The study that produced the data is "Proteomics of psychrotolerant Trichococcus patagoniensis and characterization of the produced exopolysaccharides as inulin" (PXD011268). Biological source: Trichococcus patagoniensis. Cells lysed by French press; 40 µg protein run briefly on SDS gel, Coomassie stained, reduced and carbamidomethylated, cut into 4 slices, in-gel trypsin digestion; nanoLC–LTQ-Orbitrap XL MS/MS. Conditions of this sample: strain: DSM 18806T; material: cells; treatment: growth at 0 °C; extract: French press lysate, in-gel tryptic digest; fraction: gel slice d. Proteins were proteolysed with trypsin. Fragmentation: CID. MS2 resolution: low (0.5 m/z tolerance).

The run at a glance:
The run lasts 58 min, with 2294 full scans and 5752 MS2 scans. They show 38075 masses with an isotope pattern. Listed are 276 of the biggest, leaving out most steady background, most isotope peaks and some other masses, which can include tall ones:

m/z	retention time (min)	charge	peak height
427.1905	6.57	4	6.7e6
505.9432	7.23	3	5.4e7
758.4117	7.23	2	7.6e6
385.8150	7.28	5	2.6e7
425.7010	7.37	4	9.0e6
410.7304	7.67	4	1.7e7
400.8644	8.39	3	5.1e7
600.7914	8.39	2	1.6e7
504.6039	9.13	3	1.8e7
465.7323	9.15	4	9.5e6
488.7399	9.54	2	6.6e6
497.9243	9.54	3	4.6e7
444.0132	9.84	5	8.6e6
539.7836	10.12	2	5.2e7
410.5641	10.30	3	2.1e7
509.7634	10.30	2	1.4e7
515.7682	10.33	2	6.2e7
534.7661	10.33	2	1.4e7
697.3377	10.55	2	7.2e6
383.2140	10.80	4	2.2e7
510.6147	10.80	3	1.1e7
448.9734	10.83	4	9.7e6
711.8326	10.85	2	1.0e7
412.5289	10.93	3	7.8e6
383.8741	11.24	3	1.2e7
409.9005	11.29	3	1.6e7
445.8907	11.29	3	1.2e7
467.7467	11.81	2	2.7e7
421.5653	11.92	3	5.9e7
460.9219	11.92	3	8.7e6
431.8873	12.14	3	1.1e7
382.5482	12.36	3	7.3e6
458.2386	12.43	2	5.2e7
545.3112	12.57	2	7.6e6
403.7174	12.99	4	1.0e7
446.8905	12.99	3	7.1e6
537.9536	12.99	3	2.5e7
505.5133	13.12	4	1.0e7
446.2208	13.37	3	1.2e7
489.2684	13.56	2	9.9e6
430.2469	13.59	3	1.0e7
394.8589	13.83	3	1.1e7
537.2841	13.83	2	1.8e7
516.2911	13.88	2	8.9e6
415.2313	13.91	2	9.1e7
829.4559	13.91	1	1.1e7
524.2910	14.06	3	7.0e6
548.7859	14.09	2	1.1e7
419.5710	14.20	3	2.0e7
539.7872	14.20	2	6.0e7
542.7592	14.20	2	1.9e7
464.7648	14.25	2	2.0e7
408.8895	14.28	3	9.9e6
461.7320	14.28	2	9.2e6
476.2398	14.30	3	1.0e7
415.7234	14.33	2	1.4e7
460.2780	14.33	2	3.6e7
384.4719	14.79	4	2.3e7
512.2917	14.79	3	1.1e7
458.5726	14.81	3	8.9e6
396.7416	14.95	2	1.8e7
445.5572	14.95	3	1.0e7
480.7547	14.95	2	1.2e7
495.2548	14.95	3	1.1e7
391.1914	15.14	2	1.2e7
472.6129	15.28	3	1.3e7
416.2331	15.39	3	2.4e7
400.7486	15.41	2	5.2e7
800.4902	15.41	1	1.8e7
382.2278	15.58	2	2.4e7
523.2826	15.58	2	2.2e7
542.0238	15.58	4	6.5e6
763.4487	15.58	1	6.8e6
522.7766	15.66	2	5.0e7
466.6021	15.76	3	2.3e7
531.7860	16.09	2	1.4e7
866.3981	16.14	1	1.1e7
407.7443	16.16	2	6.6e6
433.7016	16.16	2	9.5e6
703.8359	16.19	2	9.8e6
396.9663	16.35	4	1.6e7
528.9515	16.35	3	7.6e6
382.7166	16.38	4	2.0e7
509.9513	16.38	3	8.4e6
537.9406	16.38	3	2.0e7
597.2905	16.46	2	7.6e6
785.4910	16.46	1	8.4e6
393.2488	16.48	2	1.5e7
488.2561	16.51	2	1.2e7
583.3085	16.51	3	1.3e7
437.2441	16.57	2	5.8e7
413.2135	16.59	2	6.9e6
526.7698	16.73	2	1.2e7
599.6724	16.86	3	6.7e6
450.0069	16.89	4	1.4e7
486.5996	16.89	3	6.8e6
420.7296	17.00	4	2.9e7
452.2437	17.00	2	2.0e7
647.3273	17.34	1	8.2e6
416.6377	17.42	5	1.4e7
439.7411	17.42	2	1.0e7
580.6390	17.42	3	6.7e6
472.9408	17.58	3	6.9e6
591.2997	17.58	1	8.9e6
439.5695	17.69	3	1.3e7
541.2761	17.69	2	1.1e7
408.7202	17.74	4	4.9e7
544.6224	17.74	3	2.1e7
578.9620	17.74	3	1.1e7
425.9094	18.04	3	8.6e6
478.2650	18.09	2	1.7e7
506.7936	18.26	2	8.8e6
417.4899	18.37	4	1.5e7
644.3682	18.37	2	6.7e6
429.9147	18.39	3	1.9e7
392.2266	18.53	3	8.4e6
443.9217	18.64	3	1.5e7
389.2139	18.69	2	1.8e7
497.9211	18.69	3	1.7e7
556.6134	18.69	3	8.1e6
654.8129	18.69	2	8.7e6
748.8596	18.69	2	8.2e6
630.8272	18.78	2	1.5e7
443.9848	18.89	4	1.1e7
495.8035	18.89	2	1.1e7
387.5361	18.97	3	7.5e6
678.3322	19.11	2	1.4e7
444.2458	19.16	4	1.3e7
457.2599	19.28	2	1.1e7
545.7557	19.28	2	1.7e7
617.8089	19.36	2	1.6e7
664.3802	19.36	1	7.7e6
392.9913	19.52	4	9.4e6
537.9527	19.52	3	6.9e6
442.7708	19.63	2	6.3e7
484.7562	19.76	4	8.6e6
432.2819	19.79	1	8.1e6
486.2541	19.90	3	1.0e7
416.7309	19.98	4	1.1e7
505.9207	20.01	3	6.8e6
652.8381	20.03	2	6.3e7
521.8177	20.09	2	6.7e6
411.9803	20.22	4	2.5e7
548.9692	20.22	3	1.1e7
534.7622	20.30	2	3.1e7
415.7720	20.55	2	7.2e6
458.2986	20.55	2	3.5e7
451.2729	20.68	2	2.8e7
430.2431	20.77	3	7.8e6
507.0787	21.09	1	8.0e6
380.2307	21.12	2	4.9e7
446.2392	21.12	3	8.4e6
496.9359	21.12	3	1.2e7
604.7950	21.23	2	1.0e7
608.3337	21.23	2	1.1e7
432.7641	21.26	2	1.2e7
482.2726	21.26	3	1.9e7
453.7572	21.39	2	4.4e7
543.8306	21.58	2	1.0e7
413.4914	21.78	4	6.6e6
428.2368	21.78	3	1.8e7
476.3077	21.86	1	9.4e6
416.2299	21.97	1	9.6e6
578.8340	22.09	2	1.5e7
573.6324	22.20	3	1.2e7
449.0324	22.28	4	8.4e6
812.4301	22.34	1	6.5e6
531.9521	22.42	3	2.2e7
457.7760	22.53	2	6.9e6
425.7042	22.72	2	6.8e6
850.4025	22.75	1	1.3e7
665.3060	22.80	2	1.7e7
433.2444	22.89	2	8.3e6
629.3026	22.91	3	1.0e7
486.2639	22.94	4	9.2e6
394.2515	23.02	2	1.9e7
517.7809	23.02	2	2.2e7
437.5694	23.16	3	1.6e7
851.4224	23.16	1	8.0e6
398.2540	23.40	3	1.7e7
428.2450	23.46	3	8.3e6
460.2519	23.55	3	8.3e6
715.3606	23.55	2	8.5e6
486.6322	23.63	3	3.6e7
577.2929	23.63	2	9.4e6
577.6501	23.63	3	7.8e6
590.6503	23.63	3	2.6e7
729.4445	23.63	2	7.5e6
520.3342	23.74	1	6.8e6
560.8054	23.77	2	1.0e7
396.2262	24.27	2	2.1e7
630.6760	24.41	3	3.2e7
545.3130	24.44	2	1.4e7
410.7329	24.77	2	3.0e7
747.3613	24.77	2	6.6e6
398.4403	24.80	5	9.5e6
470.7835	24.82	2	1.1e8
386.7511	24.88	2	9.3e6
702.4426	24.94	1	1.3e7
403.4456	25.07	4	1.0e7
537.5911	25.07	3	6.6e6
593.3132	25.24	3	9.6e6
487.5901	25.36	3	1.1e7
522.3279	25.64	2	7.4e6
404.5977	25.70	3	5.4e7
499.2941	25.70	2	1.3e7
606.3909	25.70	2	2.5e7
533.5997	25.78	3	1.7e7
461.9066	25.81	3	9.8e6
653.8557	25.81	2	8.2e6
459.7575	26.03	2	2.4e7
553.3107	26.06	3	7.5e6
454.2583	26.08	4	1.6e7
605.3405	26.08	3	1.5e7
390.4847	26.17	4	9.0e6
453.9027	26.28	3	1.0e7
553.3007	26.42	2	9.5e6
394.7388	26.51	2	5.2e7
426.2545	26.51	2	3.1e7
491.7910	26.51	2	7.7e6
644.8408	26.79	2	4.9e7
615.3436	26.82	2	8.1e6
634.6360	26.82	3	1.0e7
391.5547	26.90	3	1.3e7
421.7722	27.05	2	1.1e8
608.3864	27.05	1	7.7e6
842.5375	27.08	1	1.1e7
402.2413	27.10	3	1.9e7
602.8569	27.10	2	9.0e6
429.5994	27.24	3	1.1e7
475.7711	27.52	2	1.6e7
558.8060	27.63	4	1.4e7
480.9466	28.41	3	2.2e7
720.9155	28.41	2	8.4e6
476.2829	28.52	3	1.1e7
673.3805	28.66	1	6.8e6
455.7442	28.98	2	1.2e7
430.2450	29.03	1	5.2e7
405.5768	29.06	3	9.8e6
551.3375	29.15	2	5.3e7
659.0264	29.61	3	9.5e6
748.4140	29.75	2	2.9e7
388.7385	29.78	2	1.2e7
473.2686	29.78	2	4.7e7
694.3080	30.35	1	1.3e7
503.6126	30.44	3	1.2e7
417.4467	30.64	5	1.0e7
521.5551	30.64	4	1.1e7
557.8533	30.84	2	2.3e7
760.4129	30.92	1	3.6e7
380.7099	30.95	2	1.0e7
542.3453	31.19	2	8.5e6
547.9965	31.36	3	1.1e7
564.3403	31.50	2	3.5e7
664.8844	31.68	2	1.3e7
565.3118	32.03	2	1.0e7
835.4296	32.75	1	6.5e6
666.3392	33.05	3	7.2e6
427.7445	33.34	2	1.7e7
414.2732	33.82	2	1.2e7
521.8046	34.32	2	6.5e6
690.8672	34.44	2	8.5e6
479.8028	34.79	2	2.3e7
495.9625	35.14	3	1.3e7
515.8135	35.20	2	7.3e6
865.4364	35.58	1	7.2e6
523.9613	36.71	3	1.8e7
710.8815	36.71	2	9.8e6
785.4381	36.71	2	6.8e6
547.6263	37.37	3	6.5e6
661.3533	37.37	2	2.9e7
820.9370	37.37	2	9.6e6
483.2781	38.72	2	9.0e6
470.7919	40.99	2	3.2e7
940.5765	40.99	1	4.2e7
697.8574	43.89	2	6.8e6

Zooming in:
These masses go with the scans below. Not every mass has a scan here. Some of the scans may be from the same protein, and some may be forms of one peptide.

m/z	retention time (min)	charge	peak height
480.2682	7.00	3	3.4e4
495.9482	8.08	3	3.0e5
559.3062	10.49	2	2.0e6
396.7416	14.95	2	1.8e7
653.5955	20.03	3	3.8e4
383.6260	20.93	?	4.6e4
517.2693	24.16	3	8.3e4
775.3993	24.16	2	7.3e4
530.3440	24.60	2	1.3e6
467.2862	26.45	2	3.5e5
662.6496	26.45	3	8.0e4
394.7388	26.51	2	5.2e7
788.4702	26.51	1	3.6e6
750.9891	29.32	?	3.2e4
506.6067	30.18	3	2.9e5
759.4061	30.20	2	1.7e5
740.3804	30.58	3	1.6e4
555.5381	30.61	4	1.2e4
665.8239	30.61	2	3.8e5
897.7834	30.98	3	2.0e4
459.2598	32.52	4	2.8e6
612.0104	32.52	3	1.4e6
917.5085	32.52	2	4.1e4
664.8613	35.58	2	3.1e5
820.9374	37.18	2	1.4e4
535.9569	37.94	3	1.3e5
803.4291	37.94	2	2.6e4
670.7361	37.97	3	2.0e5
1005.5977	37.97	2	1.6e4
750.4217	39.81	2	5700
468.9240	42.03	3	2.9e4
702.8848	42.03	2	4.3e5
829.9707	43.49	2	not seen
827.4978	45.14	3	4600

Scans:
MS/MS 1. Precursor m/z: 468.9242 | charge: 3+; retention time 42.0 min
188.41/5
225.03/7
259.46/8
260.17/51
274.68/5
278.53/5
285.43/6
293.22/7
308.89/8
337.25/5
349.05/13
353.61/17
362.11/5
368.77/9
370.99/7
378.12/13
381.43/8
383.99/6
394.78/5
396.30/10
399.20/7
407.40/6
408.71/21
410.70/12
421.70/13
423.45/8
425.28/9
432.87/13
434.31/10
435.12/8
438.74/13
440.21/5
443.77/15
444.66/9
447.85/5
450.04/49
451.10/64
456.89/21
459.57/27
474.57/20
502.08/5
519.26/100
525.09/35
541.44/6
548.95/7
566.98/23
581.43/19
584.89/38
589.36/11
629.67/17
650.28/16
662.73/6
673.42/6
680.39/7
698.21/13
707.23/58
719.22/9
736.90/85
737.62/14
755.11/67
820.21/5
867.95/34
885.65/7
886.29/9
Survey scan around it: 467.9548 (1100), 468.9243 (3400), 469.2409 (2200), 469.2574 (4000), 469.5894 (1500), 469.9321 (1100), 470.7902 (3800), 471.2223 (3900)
Top hit: ELLTQLGMPFQK
Est. probability: 0.99
Interpreted peaks:
mz,ion
519.26,y4
260.17,y4++
650.28,y5
707.23,y6
820.21,y7
410.70,y7++
474.57,y8++
525.09,y9++
698.21,b6
755.11,b7
378.12,b7++
886.29,b8
443.77,b8++
502.08,y4-NH3
225.03,b2-H2O

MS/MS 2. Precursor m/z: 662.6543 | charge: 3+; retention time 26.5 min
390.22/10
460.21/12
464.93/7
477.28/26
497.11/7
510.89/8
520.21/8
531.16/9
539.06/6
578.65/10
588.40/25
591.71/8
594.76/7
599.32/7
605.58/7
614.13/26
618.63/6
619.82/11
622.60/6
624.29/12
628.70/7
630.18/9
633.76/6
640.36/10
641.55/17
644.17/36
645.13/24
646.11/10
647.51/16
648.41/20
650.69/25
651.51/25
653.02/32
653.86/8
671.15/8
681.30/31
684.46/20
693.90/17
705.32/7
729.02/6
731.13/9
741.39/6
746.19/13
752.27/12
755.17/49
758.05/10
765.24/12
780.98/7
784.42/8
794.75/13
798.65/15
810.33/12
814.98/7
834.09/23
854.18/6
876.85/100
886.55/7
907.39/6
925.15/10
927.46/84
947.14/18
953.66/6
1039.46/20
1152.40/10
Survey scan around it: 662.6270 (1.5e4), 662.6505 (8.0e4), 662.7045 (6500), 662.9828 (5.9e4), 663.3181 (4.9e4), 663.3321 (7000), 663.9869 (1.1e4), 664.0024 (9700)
Top hit: TRDAAVGYLNDEGFSRTN
Est. probability: 0.99
Interpreted peaks:
mz,ion
390.22,y3
477.28,y4
624.29,y5
681.30,y6
810.33,y7
1039.46,y9
520.21,y9++
1152.40,y10
614.13,b6
671.15,b7
531.16,b10++
653.02,b12++
755.17,b14++
876.85,b16++
927.46,b17++
460.21,y4-NH3
907.39,y8-H2O
644.17,b12-H2O++

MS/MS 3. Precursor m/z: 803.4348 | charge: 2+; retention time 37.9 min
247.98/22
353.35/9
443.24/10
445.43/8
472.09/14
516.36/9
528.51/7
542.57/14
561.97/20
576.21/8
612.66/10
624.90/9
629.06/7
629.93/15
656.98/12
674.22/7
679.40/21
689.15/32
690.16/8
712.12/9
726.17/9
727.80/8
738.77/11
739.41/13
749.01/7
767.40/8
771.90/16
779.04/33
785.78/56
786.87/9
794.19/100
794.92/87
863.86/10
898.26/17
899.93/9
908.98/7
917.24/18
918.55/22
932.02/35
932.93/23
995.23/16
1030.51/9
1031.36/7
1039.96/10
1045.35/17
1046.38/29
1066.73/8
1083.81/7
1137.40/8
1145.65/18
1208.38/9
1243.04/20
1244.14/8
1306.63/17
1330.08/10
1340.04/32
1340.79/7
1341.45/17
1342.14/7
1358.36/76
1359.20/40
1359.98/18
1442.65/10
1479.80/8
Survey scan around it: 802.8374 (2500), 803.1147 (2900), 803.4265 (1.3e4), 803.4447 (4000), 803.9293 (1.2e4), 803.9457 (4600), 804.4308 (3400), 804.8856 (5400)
Top hit: EFANVLKN[+0.9840]LNVDTK
Est. probability: 0.95
Interpreted peaks:
mz,ion
247.98,y2
576.21,y5
689.15,y6
1045.35,y9
629.93,y11++
738.77,y13++
674.22,b6
917.24,b8
1358.36,b12
1341.45,b12-NH3
794.19,precursor-H2O++
690.16,y6 iso1
1359.20,b12 iso1

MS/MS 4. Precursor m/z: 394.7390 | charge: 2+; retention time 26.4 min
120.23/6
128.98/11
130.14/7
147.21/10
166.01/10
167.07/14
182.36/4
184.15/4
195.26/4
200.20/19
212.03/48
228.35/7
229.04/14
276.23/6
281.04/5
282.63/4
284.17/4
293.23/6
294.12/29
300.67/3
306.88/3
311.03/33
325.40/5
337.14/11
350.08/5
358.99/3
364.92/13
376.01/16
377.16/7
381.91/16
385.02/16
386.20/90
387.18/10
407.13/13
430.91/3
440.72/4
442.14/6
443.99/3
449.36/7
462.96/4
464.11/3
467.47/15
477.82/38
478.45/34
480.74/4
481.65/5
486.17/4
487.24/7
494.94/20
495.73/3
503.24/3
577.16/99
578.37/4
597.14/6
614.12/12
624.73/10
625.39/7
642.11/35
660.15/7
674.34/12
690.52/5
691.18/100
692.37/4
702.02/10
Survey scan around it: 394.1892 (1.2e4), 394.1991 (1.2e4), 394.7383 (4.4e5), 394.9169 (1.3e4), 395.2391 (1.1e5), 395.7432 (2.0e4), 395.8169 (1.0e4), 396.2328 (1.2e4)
Top hit: PNVALFK
Est. probability: 0.99
Interpreted peaks:
mz,ion
294.12,y2
407.13,y3
477.82,y4
577.16,y5
691.18,y6
212.03,b2
311.03,b3
381.91,b4
494.94,b5
642.11,b6
128.98,y1-H2O
364.92,b4-NH3
614.12,a6
692.37,y6 iso1

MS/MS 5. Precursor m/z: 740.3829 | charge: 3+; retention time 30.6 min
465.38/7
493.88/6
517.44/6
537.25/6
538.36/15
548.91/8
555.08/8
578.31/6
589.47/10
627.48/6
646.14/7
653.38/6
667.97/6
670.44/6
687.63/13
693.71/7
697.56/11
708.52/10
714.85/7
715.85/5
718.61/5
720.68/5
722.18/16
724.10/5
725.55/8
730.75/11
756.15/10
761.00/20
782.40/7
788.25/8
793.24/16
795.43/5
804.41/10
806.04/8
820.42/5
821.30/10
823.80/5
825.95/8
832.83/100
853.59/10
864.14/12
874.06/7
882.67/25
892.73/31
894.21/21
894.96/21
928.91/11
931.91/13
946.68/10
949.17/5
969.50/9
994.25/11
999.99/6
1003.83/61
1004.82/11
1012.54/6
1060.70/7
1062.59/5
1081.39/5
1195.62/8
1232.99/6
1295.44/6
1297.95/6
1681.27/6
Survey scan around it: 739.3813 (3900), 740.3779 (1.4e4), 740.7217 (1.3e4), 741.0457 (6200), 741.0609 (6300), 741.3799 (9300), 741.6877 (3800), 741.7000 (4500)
Top hit: VIDQVGSGSAANWSLKNYGPR
Est. probability: 0.99
Interpreted peaks:
mz,ion
653.38,y11++
761.00,y14++
804.41,y15++
832.83,y16++
882.67,y17++
946.68,y18++
1003.83,y19++
1060.70,y20++
756.15,b8
795.43,y15-H2O++
537.25,b5-H2O
538.36,b5-NH3

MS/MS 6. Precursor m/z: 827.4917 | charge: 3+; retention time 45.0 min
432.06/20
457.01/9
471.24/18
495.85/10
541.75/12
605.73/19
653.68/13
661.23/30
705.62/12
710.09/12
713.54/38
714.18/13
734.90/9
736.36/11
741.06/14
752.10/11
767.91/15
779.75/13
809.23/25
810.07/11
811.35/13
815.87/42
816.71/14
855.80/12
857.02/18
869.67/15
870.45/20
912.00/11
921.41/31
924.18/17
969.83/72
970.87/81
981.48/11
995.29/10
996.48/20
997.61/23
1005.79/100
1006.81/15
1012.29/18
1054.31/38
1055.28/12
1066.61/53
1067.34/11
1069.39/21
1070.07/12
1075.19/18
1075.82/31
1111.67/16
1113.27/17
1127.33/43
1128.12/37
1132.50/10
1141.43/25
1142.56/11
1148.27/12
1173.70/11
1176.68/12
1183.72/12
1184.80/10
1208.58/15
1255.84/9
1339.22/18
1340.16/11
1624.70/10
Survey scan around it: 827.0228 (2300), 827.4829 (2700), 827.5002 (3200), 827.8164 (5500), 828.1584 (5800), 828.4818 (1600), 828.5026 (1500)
Top hit: NLDKAVEELTLISGQKPVITLAK
Est. probability: 0.99
Interpreted peaks:
mz,ion
432.06,y4
741.06,y7
997.61,y9
1054.31,y10
1141.43,y11
734.90,y14++
855.80,y16++
969.83,y18++
1005.79,y19++
1069.39,y20++
1127.33,y21++
1183.72,y22++
471.24,b4
1012.29,b9
1113.27,b10
714.18,b13++
870.45,b16++
1075.82,b20++
995.29,b9-NH3
661.23,b12-H2O++
1066.61,b20-H2O++
1055.28,y10 iso1
1142.56,y11 iso1

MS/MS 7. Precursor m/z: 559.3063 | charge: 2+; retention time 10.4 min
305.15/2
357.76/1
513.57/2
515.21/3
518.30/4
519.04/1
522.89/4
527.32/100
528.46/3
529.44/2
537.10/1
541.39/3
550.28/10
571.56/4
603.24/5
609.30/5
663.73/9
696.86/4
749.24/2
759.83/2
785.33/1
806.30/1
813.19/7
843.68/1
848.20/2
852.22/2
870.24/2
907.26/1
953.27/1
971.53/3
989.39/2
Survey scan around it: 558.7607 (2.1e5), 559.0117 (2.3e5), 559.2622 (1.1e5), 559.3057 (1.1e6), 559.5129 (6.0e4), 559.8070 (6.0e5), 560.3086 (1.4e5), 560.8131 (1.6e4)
Top hit: LREGM[+15.9949]PIGTK
Est. probability: 0.90
Interpreted peaks:
mz,ion
515.21,y5
603.24,b5
813.19,b7
870.24,b8
971.53,b9
852.22,b8-H2O
550.28,precursor-H2O++

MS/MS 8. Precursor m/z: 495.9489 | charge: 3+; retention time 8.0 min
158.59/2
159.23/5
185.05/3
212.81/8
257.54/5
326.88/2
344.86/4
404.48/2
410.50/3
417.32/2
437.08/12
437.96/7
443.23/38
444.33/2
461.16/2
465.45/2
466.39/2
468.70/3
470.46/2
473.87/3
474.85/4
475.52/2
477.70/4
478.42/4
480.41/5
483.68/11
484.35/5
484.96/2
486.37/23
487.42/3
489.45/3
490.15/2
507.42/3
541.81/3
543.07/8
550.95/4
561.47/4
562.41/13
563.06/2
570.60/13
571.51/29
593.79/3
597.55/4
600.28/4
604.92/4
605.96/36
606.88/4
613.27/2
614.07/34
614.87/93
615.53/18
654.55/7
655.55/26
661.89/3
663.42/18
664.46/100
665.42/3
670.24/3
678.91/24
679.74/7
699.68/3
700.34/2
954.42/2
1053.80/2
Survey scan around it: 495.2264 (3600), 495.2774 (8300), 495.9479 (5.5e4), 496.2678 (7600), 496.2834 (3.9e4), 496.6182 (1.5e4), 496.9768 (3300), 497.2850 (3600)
Top hit: SAVSGGGRKPWKQK
Est. probability: 0.99
Interpreted peaks:
mz,ion
543.07,y9++
571.51,y10++
614.87,y11++
664.46,y12++
443.23,y12+++
655.55,y12-H2O++
605.96,y11-H2O++ or b12++

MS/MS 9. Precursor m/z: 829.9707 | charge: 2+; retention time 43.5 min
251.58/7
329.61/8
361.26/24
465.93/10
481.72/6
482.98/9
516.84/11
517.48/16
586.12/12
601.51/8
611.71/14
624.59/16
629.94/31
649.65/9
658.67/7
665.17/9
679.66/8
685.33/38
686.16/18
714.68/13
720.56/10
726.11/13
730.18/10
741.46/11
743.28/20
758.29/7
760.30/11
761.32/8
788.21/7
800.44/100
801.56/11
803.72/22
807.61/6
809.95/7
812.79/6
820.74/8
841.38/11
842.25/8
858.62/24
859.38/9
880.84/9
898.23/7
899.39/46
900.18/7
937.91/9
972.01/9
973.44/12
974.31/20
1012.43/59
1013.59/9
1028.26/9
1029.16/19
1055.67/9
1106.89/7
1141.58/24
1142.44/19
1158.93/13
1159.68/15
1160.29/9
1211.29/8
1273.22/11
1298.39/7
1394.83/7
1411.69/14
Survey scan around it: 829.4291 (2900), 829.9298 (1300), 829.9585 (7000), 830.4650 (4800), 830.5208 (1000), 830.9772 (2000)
Top hit: SLGQNFLVDPNILTK
Est. probability: 0.90
Interpreted peaks:
mz,ion
361.26,y3
685.33,y6
800.44,y7
899.39,y8
1012.43,y9
1159.68,y10
730.18,y13++
760.30,b7
974.31,b9
1298.39,b12
1411.69,b13
1141.58,y10-H2O
482.98,b5-NH3
743.28,b7-NH3
841.38,b8-H2O
1394.83,b13-NH3
820.74,precursor-H2O++
686.16,y6 iso1
801.56,y7 iso1
1013.59,y9 iso1
1142.44,y10-H2O iso1

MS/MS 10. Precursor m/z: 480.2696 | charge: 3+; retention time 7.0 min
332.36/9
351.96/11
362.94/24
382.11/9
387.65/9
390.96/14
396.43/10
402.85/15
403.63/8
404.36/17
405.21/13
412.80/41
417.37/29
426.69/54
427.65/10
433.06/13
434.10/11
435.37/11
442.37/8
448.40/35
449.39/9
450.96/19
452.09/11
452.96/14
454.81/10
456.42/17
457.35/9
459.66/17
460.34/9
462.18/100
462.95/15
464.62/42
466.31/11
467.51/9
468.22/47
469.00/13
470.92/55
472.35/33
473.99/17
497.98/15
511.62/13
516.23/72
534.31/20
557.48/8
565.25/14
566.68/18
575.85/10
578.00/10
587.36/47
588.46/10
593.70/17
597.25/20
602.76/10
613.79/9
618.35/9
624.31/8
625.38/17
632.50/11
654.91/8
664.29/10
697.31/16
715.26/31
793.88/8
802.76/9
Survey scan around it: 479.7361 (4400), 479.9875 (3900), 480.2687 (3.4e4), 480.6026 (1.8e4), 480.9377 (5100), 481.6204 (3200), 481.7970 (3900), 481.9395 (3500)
Top hit: ASLRQ[+0.9840]GTHAVKNR
Est. probability: 0.85
Other candidates: something unlisted, 0.15
Interpreted peaks:
mz,ion
516.23,y4
587.36,y5
362.94,y6++
557.48,b5
715.26,b7
426.69,b8++
462.18,b9++
588.46,y5 iso1

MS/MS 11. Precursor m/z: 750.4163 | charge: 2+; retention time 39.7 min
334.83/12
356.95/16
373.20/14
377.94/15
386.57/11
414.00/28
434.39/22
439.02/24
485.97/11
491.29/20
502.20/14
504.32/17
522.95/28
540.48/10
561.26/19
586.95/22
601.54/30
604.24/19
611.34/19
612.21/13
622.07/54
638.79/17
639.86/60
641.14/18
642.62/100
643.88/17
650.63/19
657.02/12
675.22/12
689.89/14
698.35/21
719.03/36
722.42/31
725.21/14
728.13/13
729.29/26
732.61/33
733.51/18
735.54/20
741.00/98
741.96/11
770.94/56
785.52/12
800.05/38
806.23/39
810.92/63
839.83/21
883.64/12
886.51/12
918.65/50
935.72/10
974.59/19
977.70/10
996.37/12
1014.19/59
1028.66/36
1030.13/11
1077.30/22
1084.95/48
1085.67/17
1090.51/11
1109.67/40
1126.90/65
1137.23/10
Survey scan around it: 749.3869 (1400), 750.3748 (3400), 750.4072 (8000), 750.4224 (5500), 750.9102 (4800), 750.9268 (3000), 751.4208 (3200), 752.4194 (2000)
Top hit: VTTIGWIDQLPEK
Est. probability: 0.95
Interpreted peaks:
mz,ion
373.20,y3
485.97,y4
729.29,y6
1028.66,y8
1014.19,b9
996.37,b9-H2O
741.00,precursor-H2O++

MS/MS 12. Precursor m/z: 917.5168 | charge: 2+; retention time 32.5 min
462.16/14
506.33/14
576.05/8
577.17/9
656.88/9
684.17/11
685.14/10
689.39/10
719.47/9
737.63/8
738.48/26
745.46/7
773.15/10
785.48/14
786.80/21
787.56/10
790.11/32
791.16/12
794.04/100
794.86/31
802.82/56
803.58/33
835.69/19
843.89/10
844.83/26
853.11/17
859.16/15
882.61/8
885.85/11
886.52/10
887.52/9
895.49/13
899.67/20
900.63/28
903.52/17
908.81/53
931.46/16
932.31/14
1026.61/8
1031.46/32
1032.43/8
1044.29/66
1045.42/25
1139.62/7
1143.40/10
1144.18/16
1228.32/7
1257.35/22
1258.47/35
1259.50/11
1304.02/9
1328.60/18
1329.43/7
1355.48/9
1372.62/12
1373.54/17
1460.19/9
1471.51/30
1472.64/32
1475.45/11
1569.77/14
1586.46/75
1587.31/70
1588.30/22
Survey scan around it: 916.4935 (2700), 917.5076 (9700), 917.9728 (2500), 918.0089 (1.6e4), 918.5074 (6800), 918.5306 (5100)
Compared with scan 3, this peptide measures about 228.16 Da heavier. The peaks in common include scan 3's y5, y6 and y13++. Moved by the same mass: scan 3's b12 to 1586.46 (b14 here).
Top hit: TKEFANVLKNLNVDTK
Est. probability: 0.99
Interpreted peaks:
mz,ion
462.16,y4
576.05,y5
689.39,y6
931.46,y8
1044.29,y9
1143.40,y10
1257.35,y11
1328.60,y12
1475.45,y13
738.48,y13++
802.82,y14++
577.17,b5
790.11,b7
1031.46,b9
1258.47,b11
1372.62,b12
1471.51,b13
1586.46,b14
1026.61,y9-H2O
773.15,b7-NH3
1355.48,b12-NH3
794.04,b14++ or y14-H2O++
791.16,b7 iso1
1032.43,b9 iso1
1045.42,y9 iso1
1259.50,b11 iso1
1329.43,y12 iso1
1472.64,b13 iso1
1587.31,b14 iso1

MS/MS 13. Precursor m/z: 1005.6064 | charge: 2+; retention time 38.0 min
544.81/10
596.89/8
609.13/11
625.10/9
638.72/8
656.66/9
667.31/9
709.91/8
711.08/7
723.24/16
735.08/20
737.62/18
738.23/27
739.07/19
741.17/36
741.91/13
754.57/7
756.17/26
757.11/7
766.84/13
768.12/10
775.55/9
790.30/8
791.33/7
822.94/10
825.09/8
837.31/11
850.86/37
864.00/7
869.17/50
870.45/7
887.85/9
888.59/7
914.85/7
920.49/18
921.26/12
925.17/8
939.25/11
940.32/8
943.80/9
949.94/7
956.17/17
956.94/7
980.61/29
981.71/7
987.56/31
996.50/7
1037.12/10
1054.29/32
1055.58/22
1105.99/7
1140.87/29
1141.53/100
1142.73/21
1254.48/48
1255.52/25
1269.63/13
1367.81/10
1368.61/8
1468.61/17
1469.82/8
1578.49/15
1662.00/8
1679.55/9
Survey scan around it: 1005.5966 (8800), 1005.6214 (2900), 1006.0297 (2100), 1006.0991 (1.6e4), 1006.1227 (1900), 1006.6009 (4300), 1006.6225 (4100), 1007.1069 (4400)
Against scan 6, this peptide measures about 470.26 Da lighter. The peaks in common include that scan's y7, y10 and y11.
Top hit: AVEELTLISGQKPVITLAK
Est. probability: 0.99
Interpreted peaks:
mz,ion
741.17,y7
1054.29,y10
1141.53,y11
1254.48,y12
1367.81,y13
1468.61,y14
920.49,y17++
756.17,b7
956.17,b9
1269.63,b12
1578.49,b15
1679.55,b16
723.24,y7-H2O
625.10,b6-H2O
738.23,b7-H2O
869.17,b8 or y8
996.50,precursor-H2O++
757.11,b7 iso1
1142.73,y11 iso1
1255.52,y12 iso1
1368.61,y13 iso1

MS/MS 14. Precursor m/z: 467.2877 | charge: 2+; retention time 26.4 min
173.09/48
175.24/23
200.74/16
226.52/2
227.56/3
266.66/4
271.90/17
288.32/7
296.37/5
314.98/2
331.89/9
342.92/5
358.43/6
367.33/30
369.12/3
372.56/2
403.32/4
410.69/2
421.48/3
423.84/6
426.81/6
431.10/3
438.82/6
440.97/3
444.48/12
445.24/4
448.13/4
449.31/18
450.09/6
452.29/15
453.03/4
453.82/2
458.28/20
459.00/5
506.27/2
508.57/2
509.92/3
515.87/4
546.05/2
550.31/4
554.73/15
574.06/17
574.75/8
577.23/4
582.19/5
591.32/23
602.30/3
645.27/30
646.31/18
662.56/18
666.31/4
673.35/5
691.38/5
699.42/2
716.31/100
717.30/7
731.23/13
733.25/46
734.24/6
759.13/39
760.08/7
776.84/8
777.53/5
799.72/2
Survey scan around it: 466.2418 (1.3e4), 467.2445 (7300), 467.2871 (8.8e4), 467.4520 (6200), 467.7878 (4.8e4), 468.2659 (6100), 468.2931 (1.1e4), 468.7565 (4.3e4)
Top hit: SIAAFRLR
Est. probability: 0.99
Interpreted peaks:
mz,ion
175.24,y1
444.48,y3
591.32,y4
662.56,y5
331.89,y5++
733.25,y6
367.33,y6++
271.90,b3
759.13,b7
173.09,a2
458.28,precursor-H2O++
734.24,y6 iso1
760.08,b7 iso1

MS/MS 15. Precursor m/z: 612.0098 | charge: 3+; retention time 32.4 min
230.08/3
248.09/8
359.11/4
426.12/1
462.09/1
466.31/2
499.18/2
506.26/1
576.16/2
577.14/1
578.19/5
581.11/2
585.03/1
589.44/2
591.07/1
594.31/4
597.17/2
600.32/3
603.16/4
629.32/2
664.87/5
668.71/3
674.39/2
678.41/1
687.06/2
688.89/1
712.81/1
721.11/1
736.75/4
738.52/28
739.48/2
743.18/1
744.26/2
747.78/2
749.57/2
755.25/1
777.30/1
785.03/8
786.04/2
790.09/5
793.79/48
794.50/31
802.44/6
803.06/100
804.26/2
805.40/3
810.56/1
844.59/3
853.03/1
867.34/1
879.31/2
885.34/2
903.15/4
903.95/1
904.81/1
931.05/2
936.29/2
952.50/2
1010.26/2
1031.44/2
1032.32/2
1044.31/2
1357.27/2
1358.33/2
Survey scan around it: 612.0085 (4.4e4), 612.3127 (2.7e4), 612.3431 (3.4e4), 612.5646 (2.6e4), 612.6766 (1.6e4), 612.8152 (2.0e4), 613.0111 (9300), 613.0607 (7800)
The same neutral mass as scan 12, at another charge and at about the same time. The peaks in common include scan 12's b7, y5 and y13++.
Top hit: TKEFANVLKNLNVDTK
Est. probability: 0.99
Interpreted peaks:
mz,ion
248.09,y2
576.16,y5
629.32,y11++
664.87,y12++
738.52,y13++
359.11,b3
790.09,b7
736.75,b13++
793.79,b14++
844.59,b15++
803.06,y14++ or y7

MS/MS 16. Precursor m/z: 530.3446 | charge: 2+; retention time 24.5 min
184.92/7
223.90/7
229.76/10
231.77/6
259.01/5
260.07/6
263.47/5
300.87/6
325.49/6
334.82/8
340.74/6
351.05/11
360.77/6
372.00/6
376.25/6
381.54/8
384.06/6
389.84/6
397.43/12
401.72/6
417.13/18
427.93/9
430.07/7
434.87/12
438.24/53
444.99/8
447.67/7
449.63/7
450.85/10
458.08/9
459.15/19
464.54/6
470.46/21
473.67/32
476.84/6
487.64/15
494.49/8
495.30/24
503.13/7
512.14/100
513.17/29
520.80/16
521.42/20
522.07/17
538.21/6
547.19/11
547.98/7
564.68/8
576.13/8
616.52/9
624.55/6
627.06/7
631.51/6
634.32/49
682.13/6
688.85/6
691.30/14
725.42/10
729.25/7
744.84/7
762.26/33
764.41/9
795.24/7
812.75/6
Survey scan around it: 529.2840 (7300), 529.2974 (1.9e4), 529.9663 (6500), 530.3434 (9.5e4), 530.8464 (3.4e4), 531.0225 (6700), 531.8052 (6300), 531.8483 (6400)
Top hit: LAIKSVLSTK
Est. probability: 0.99
Interpreted peaks:
mz,ion
547.19,y5
634.32,y6
762.26,y7
381.54,y7++
438.24,y8++
473.67,y9++
184.92,b2
725.42,b7
495.30,b5-H2O
521.42,precursor-H2O++

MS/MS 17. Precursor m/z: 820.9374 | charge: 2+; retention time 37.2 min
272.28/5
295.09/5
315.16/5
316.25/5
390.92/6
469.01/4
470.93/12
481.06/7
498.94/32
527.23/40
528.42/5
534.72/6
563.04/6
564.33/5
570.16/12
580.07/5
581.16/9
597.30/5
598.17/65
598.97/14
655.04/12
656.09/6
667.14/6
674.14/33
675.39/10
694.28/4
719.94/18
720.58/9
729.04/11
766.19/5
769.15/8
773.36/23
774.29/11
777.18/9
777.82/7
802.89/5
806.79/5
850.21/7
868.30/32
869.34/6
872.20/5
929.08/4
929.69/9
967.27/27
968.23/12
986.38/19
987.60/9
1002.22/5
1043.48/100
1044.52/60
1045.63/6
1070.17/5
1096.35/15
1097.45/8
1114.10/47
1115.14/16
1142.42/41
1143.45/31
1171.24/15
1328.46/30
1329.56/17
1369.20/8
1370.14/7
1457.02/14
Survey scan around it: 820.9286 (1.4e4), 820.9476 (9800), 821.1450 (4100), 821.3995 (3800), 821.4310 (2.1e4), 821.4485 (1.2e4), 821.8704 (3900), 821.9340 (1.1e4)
Top hit: SPQWVGGGVVFGPTPR
Est. probability: 0.99
Interpreted peaks:
mz,ion
527.23,y5
674.14,y6
773.36,y7
872.20,y8
986.38,y10
1043.48,y11
1142.42,y12
1328.46,y13
729.04,y14++
777.18,y15++
498.94,b4
598.17,b5
655.04,b6
769.15,b8
868.30,b9
967.27,b10
1114.10,b11
1171.24,b12
719.94,y14-H2O++
295.09,b3-H2O
481.06,b4-H2O
580.07,b5-H2O
581.16,b5-NH3
694.28,b7-H2O
850.21,b9-H2O
1096.35,b11-H2O
470.93,a4
570.16,a5
528.42,y5 iso1
598.97,b5 iso1
774.29,y7 iso1
869.34,b9 iso1
968.23,b10 iso1
1044.52,y11 iso1
1115.14,b11 iso1
1143.45,y12 iso1
1329.56,y13 iso1

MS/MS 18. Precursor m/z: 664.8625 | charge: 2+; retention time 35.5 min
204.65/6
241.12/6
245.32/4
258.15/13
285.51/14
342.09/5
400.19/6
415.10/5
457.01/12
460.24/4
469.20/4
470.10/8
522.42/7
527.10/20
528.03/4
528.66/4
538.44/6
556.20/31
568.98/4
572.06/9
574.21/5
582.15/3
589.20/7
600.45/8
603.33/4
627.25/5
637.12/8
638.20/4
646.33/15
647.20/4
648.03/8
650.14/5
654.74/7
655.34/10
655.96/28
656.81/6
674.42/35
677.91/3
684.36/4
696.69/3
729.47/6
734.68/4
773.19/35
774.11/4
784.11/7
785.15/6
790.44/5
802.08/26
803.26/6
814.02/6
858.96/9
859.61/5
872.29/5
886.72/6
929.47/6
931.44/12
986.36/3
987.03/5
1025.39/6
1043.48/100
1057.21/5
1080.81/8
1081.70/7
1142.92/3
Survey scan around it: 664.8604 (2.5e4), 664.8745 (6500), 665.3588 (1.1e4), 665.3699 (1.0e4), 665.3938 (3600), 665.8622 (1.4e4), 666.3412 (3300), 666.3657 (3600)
Against scan 17, this peptide measures about 312.15 Da lighter. Recurring here: that scan's y5, y6, y7, y8, y10 and y11. Moved by the same mass: that scan's b8 to 457.01 (b5 here), b9 to 556.20 (b6 here), b10 to 655.34 (b7 here), b11 to 802.08 (b8 here).
Top hit: WVGGGVVFGPTPR
Est. probability: 0.99
Interpreted peaks:
mz,ion
470.10,y4
527.10,y5
674.42,y6
773.19,y7
872.29,y8
929.47,y9
986.36,y10
1043.48,y11
572.06,y12++
400.19,b4
457.01,b5
556.20,b6
655.34,b7
802.08,b8
1025.39,y11-H2O
637.12,b7-H2O
784.11,b8-H2O
258.15,a2
655.96,precursor-H2O++
528.03,y5 iso1
638.20,b7-H2O iso1
774.11,y7 iso1
803.26,b8 iso1

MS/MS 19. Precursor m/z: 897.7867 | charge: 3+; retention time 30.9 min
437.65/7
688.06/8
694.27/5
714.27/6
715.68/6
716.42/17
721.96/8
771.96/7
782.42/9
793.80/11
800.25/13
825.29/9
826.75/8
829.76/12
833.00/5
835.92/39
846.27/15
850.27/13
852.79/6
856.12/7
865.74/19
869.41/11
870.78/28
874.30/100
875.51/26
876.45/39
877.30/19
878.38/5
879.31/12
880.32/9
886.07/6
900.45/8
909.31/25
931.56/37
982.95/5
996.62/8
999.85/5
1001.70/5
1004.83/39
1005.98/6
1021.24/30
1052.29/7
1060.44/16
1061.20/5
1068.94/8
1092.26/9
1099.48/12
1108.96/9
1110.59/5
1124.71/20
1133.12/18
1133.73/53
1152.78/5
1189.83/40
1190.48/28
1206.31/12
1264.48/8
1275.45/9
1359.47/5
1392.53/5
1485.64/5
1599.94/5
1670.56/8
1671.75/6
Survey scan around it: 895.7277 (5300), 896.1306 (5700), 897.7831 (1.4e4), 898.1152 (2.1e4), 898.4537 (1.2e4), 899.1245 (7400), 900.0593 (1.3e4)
Top hit: AAGLLEQM[+15.9949]GLEDKLNAM[+15.9949]PSTLSGGQK
Est. probability: 0.99
Interpreted peaks:
mz,ion
874.30,y9
437.65,y9++
1021.24,y10
1092.26,y11
1206.31,y12
846.27,y16++
931.56,y18++
1004.83,y19++
1068.94,y20++
1133.73,y21++
1189.83,y22++
793.80,y22+++
1275.45,y24++
850.27,y24+++
1485.64,b14
800.25,b15++
1670.56,b16
835.92,b16++
909.31,b17++
1108.96,b21++
856.12,y9-H2O
826.75,b16-H2O++
900.45,b17-H2O++
1099.48,b21-H2O++
1060.44,y20-NH3++ or y20-H2O++
1264.48,b25-NH3++ or b25-H2O++
1671.75,b16 iso1

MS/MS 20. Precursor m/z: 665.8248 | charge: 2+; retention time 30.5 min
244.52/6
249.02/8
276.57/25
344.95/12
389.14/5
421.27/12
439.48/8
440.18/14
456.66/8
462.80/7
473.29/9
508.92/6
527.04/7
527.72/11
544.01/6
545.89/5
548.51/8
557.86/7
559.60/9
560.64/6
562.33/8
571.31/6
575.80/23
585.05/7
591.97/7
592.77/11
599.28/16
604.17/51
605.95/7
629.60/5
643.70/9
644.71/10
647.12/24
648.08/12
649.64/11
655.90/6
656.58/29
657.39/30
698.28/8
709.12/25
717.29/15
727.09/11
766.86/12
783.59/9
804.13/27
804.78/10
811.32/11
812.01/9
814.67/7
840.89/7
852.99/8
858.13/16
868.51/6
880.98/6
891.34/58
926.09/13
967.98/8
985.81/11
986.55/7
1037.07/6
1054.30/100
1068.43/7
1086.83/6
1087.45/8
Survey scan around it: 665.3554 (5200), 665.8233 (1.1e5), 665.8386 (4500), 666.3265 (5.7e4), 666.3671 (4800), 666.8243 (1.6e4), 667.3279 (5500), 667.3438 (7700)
Top hit: FEYSSIMQTPK
Est. probability: 0.99
Interpreted peaks:
mz,ion
344.95,y3
473.29,y4
604.17,y5
717.29,y6
804.13,y7
891.34,y8
1054.30,y9
527.72,y9++
440.18,b3
527.04,b4
727.09,b6
858.13,b7
1087.45,b9
508.92,b4-H2O
709.12,b6-H2O
249.02,a2
656.58,precursor-H2O++

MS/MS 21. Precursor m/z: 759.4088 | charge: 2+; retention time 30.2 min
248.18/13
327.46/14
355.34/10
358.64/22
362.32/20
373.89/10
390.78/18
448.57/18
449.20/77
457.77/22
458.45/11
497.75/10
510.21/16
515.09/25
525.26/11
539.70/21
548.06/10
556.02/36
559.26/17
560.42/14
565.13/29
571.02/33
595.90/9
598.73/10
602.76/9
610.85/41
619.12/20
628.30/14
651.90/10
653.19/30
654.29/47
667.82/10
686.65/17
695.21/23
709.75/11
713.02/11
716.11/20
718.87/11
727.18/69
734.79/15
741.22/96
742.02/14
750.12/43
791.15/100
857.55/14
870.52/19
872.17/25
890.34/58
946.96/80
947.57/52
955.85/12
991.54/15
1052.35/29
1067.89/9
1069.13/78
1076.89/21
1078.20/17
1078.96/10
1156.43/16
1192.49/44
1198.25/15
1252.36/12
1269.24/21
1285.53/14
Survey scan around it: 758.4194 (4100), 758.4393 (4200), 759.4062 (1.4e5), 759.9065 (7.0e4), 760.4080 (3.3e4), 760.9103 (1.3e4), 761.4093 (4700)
Top hit: IVINMGVGDAVSNTK
Est. probability: 0.99
Interpreted peaks:
mz,ion
248.18,y2
449.20,y4
548.06,y5
619.12,y6
791.15,y8
890.34,y9
947.57,y10
1078.20,y11
539.70,y11++
1192.49,y12
653.19,y13++
571.02,b5
628.30,b6
727.18,b7
1156.43,b12
716.11,y7-H2O
1052.35,b11-NH3
1252.36,b13-H2O
750.12,precursor-H2O++

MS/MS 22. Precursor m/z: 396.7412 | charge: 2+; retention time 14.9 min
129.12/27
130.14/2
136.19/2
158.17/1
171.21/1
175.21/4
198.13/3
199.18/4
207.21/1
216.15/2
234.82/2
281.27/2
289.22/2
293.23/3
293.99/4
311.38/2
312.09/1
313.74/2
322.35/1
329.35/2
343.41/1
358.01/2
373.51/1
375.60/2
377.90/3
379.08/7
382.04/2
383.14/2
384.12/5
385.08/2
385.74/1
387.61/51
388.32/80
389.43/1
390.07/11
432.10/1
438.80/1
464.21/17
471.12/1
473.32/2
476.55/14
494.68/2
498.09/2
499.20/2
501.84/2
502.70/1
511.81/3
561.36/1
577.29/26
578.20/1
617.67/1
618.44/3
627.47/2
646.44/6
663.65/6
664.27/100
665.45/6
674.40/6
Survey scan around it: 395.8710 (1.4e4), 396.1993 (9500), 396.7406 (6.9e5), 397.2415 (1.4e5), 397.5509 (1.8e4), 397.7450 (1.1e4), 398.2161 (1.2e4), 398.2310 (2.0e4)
Top hit: KSIAAFR
Est. probability: 0.75
Other candidates: something unlisted, 0.25
Interpreted peaks:
mz,ion
175.21,y1
464.21,y4
577.29,y5
664.27,y6
216.15,b2
329.35,b3
618.44,b6
646.44,y6-H2O
198.13,b2-H2O
199.18,b2-NH3
311.38,b3-H2O
383.14,b4-NH3
387.61,precursor-H2O++
578.20,y5 iso1
665.45,y6 iso1

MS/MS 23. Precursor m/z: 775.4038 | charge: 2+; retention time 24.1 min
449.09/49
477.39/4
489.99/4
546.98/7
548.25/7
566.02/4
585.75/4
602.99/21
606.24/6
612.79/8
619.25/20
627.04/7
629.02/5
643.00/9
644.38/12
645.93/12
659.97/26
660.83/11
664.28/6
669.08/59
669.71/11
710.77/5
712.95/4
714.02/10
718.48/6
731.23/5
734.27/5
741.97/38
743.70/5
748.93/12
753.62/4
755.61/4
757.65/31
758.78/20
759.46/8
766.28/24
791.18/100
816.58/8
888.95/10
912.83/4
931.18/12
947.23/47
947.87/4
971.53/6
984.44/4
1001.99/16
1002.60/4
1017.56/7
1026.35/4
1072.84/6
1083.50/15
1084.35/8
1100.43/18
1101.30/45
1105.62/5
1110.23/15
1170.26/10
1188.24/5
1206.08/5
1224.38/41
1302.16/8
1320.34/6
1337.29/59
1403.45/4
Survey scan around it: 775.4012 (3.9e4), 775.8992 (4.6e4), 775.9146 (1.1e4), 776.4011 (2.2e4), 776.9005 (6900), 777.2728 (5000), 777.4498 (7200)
Against scan 21, the neutral mass is about 31.99 Da heavier. The peaks in common include scan 21's y4, y5, y6, y8 and y10. Moved by the same mass: that scan's b5 to 602.99, b6 to 659.97, b12 to 1188.24, y11 to 1110.23, y12 to 1224.38.
Top hit: IVINM[+31.9898]GVGDAVSNTK
Est. probability: 0.90
Interpreted peaks:
mz,ion
449.09,y4
548.25,y5
619.25,y6
734.27,y7
791.18,y8
947.23,y10
1110.23,y11
1224.38,y12
612.79,y12++
1337.29,y13
669.08,y13++
602.99,b5
659.97,b6
931.18,b9
1101.30,b11
1188.24,b12
1403.45,b14
1320.34,y13-NH3
643.00,b6-NH3
1083.50,b11-H2O
1170.26,b12-H2O
731.23,a7
766.28,precursor-H2O++
660.83,b6 iso1

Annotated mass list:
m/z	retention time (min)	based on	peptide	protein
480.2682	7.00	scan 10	ASLRQ[+0.9840]GTHAVKNR	rplD
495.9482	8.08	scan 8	SAVSGGGRKPWKQK	rplD
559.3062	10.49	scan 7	LREGM[+15.9949]PIGTK	rplE
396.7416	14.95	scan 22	KSIAAFR (uncertain)	rplE, if the peptide is right
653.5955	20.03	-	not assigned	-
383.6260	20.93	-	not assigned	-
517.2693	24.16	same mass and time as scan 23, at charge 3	IVINM[+31.9898]GVGDAVSNTK	rplE
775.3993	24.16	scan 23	IVINM[+31.9898]GVGDAVSNTK	rplE
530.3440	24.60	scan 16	LAIKSVLSTK	rplD
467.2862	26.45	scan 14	SIAAFRLR	rplE
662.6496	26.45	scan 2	TRDAAVGYLNDEGFSRTN	Uncharacterized protein (A0A2T5IBB8)
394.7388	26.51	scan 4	PNVALFK	rplD
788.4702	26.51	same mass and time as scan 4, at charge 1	PNVALFK	rplD
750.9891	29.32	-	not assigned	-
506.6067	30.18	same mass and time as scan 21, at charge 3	IVINMGVGDAVSNTK	rplE
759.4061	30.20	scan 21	IVINMGVGDAVSNTK	rplE
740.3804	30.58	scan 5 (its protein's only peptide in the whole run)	VIDQVGSGSAANWSLKNYGPR	3-hydroxyisobutyrate dehydrogenase (A0A2T5IR08) (rests on one peptide)
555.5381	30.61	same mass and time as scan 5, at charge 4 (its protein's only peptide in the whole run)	VIDQVGSGSAANWSLKNYGPR	3-hydroxyisobutyrate dehydrogenase (A0A2T5IR08) (rests on one peptide)
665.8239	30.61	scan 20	FEYSSIMQTPK	rplE
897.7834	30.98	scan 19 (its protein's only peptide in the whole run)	AAGLLEQM[+15.9949]GLEDKLNAM[+15.9949]PSTLSGGQK	Amino acid ABC transporter ATP-binding protein (PAAT family) (A0A2T5IR73) (rests on one peptide)
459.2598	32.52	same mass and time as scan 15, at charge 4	TKEFANVLKNLNVDTK	rplD
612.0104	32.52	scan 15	TKEFANVLKNLNVDTK	rplD
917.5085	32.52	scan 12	TKEFANVLKNLNVDTK	rplD
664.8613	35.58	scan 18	WVGGGVVFGPTPR	rplD
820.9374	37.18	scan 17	SPQWVGGGVVFGPTPR	rplD
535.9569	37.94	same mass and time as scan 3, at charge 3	EFANVLKN[+0.9840]LNVDTK	rplD
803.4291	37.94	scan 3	EFANVLKN[+0.9840]LNVDTK	rplD
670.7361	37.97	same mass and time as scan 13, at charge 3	AVEELTLISGQKPVITLAK	rplE
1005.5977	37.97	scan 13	AVEELTLISGQKPVITLAK	rplE
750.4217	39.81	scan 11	VTTIGWIDQLPEK	Isoprenyl transferase (A0A2T5IKA1)
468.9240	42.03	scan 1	ELLTQLGMPFQK	rplE
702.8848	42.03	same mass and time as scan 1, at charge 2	ELLTQLGMPFQK	rplE
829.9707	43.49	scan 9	SLGQNFLVDPNILTK	rsmA
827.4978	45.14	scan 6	NLDKAVEELTLISGQKPVITLAK	rplE

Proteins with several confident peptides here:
- Scans 1, 6, 7, 13, 14, 20, 21 and 23: 7 peptides of Large ribosomal subunit protein uL5 (rplE, A0A2T5IP92). These scans cover residues 20-30, 34-71, 73-88 and 168-179 of its 179 residues. Scan 22 may belong here too.
- Scans 3, 4, 8, 10, 12, 15, 16, 17 and 18: 8 peptides of Large ribosomal subunit protein uL4 (rplD, A0A2T5IP90). These scans cover residues 2-8, 42-68, 80-95, 108-117 and 136-151 of its 207 residues.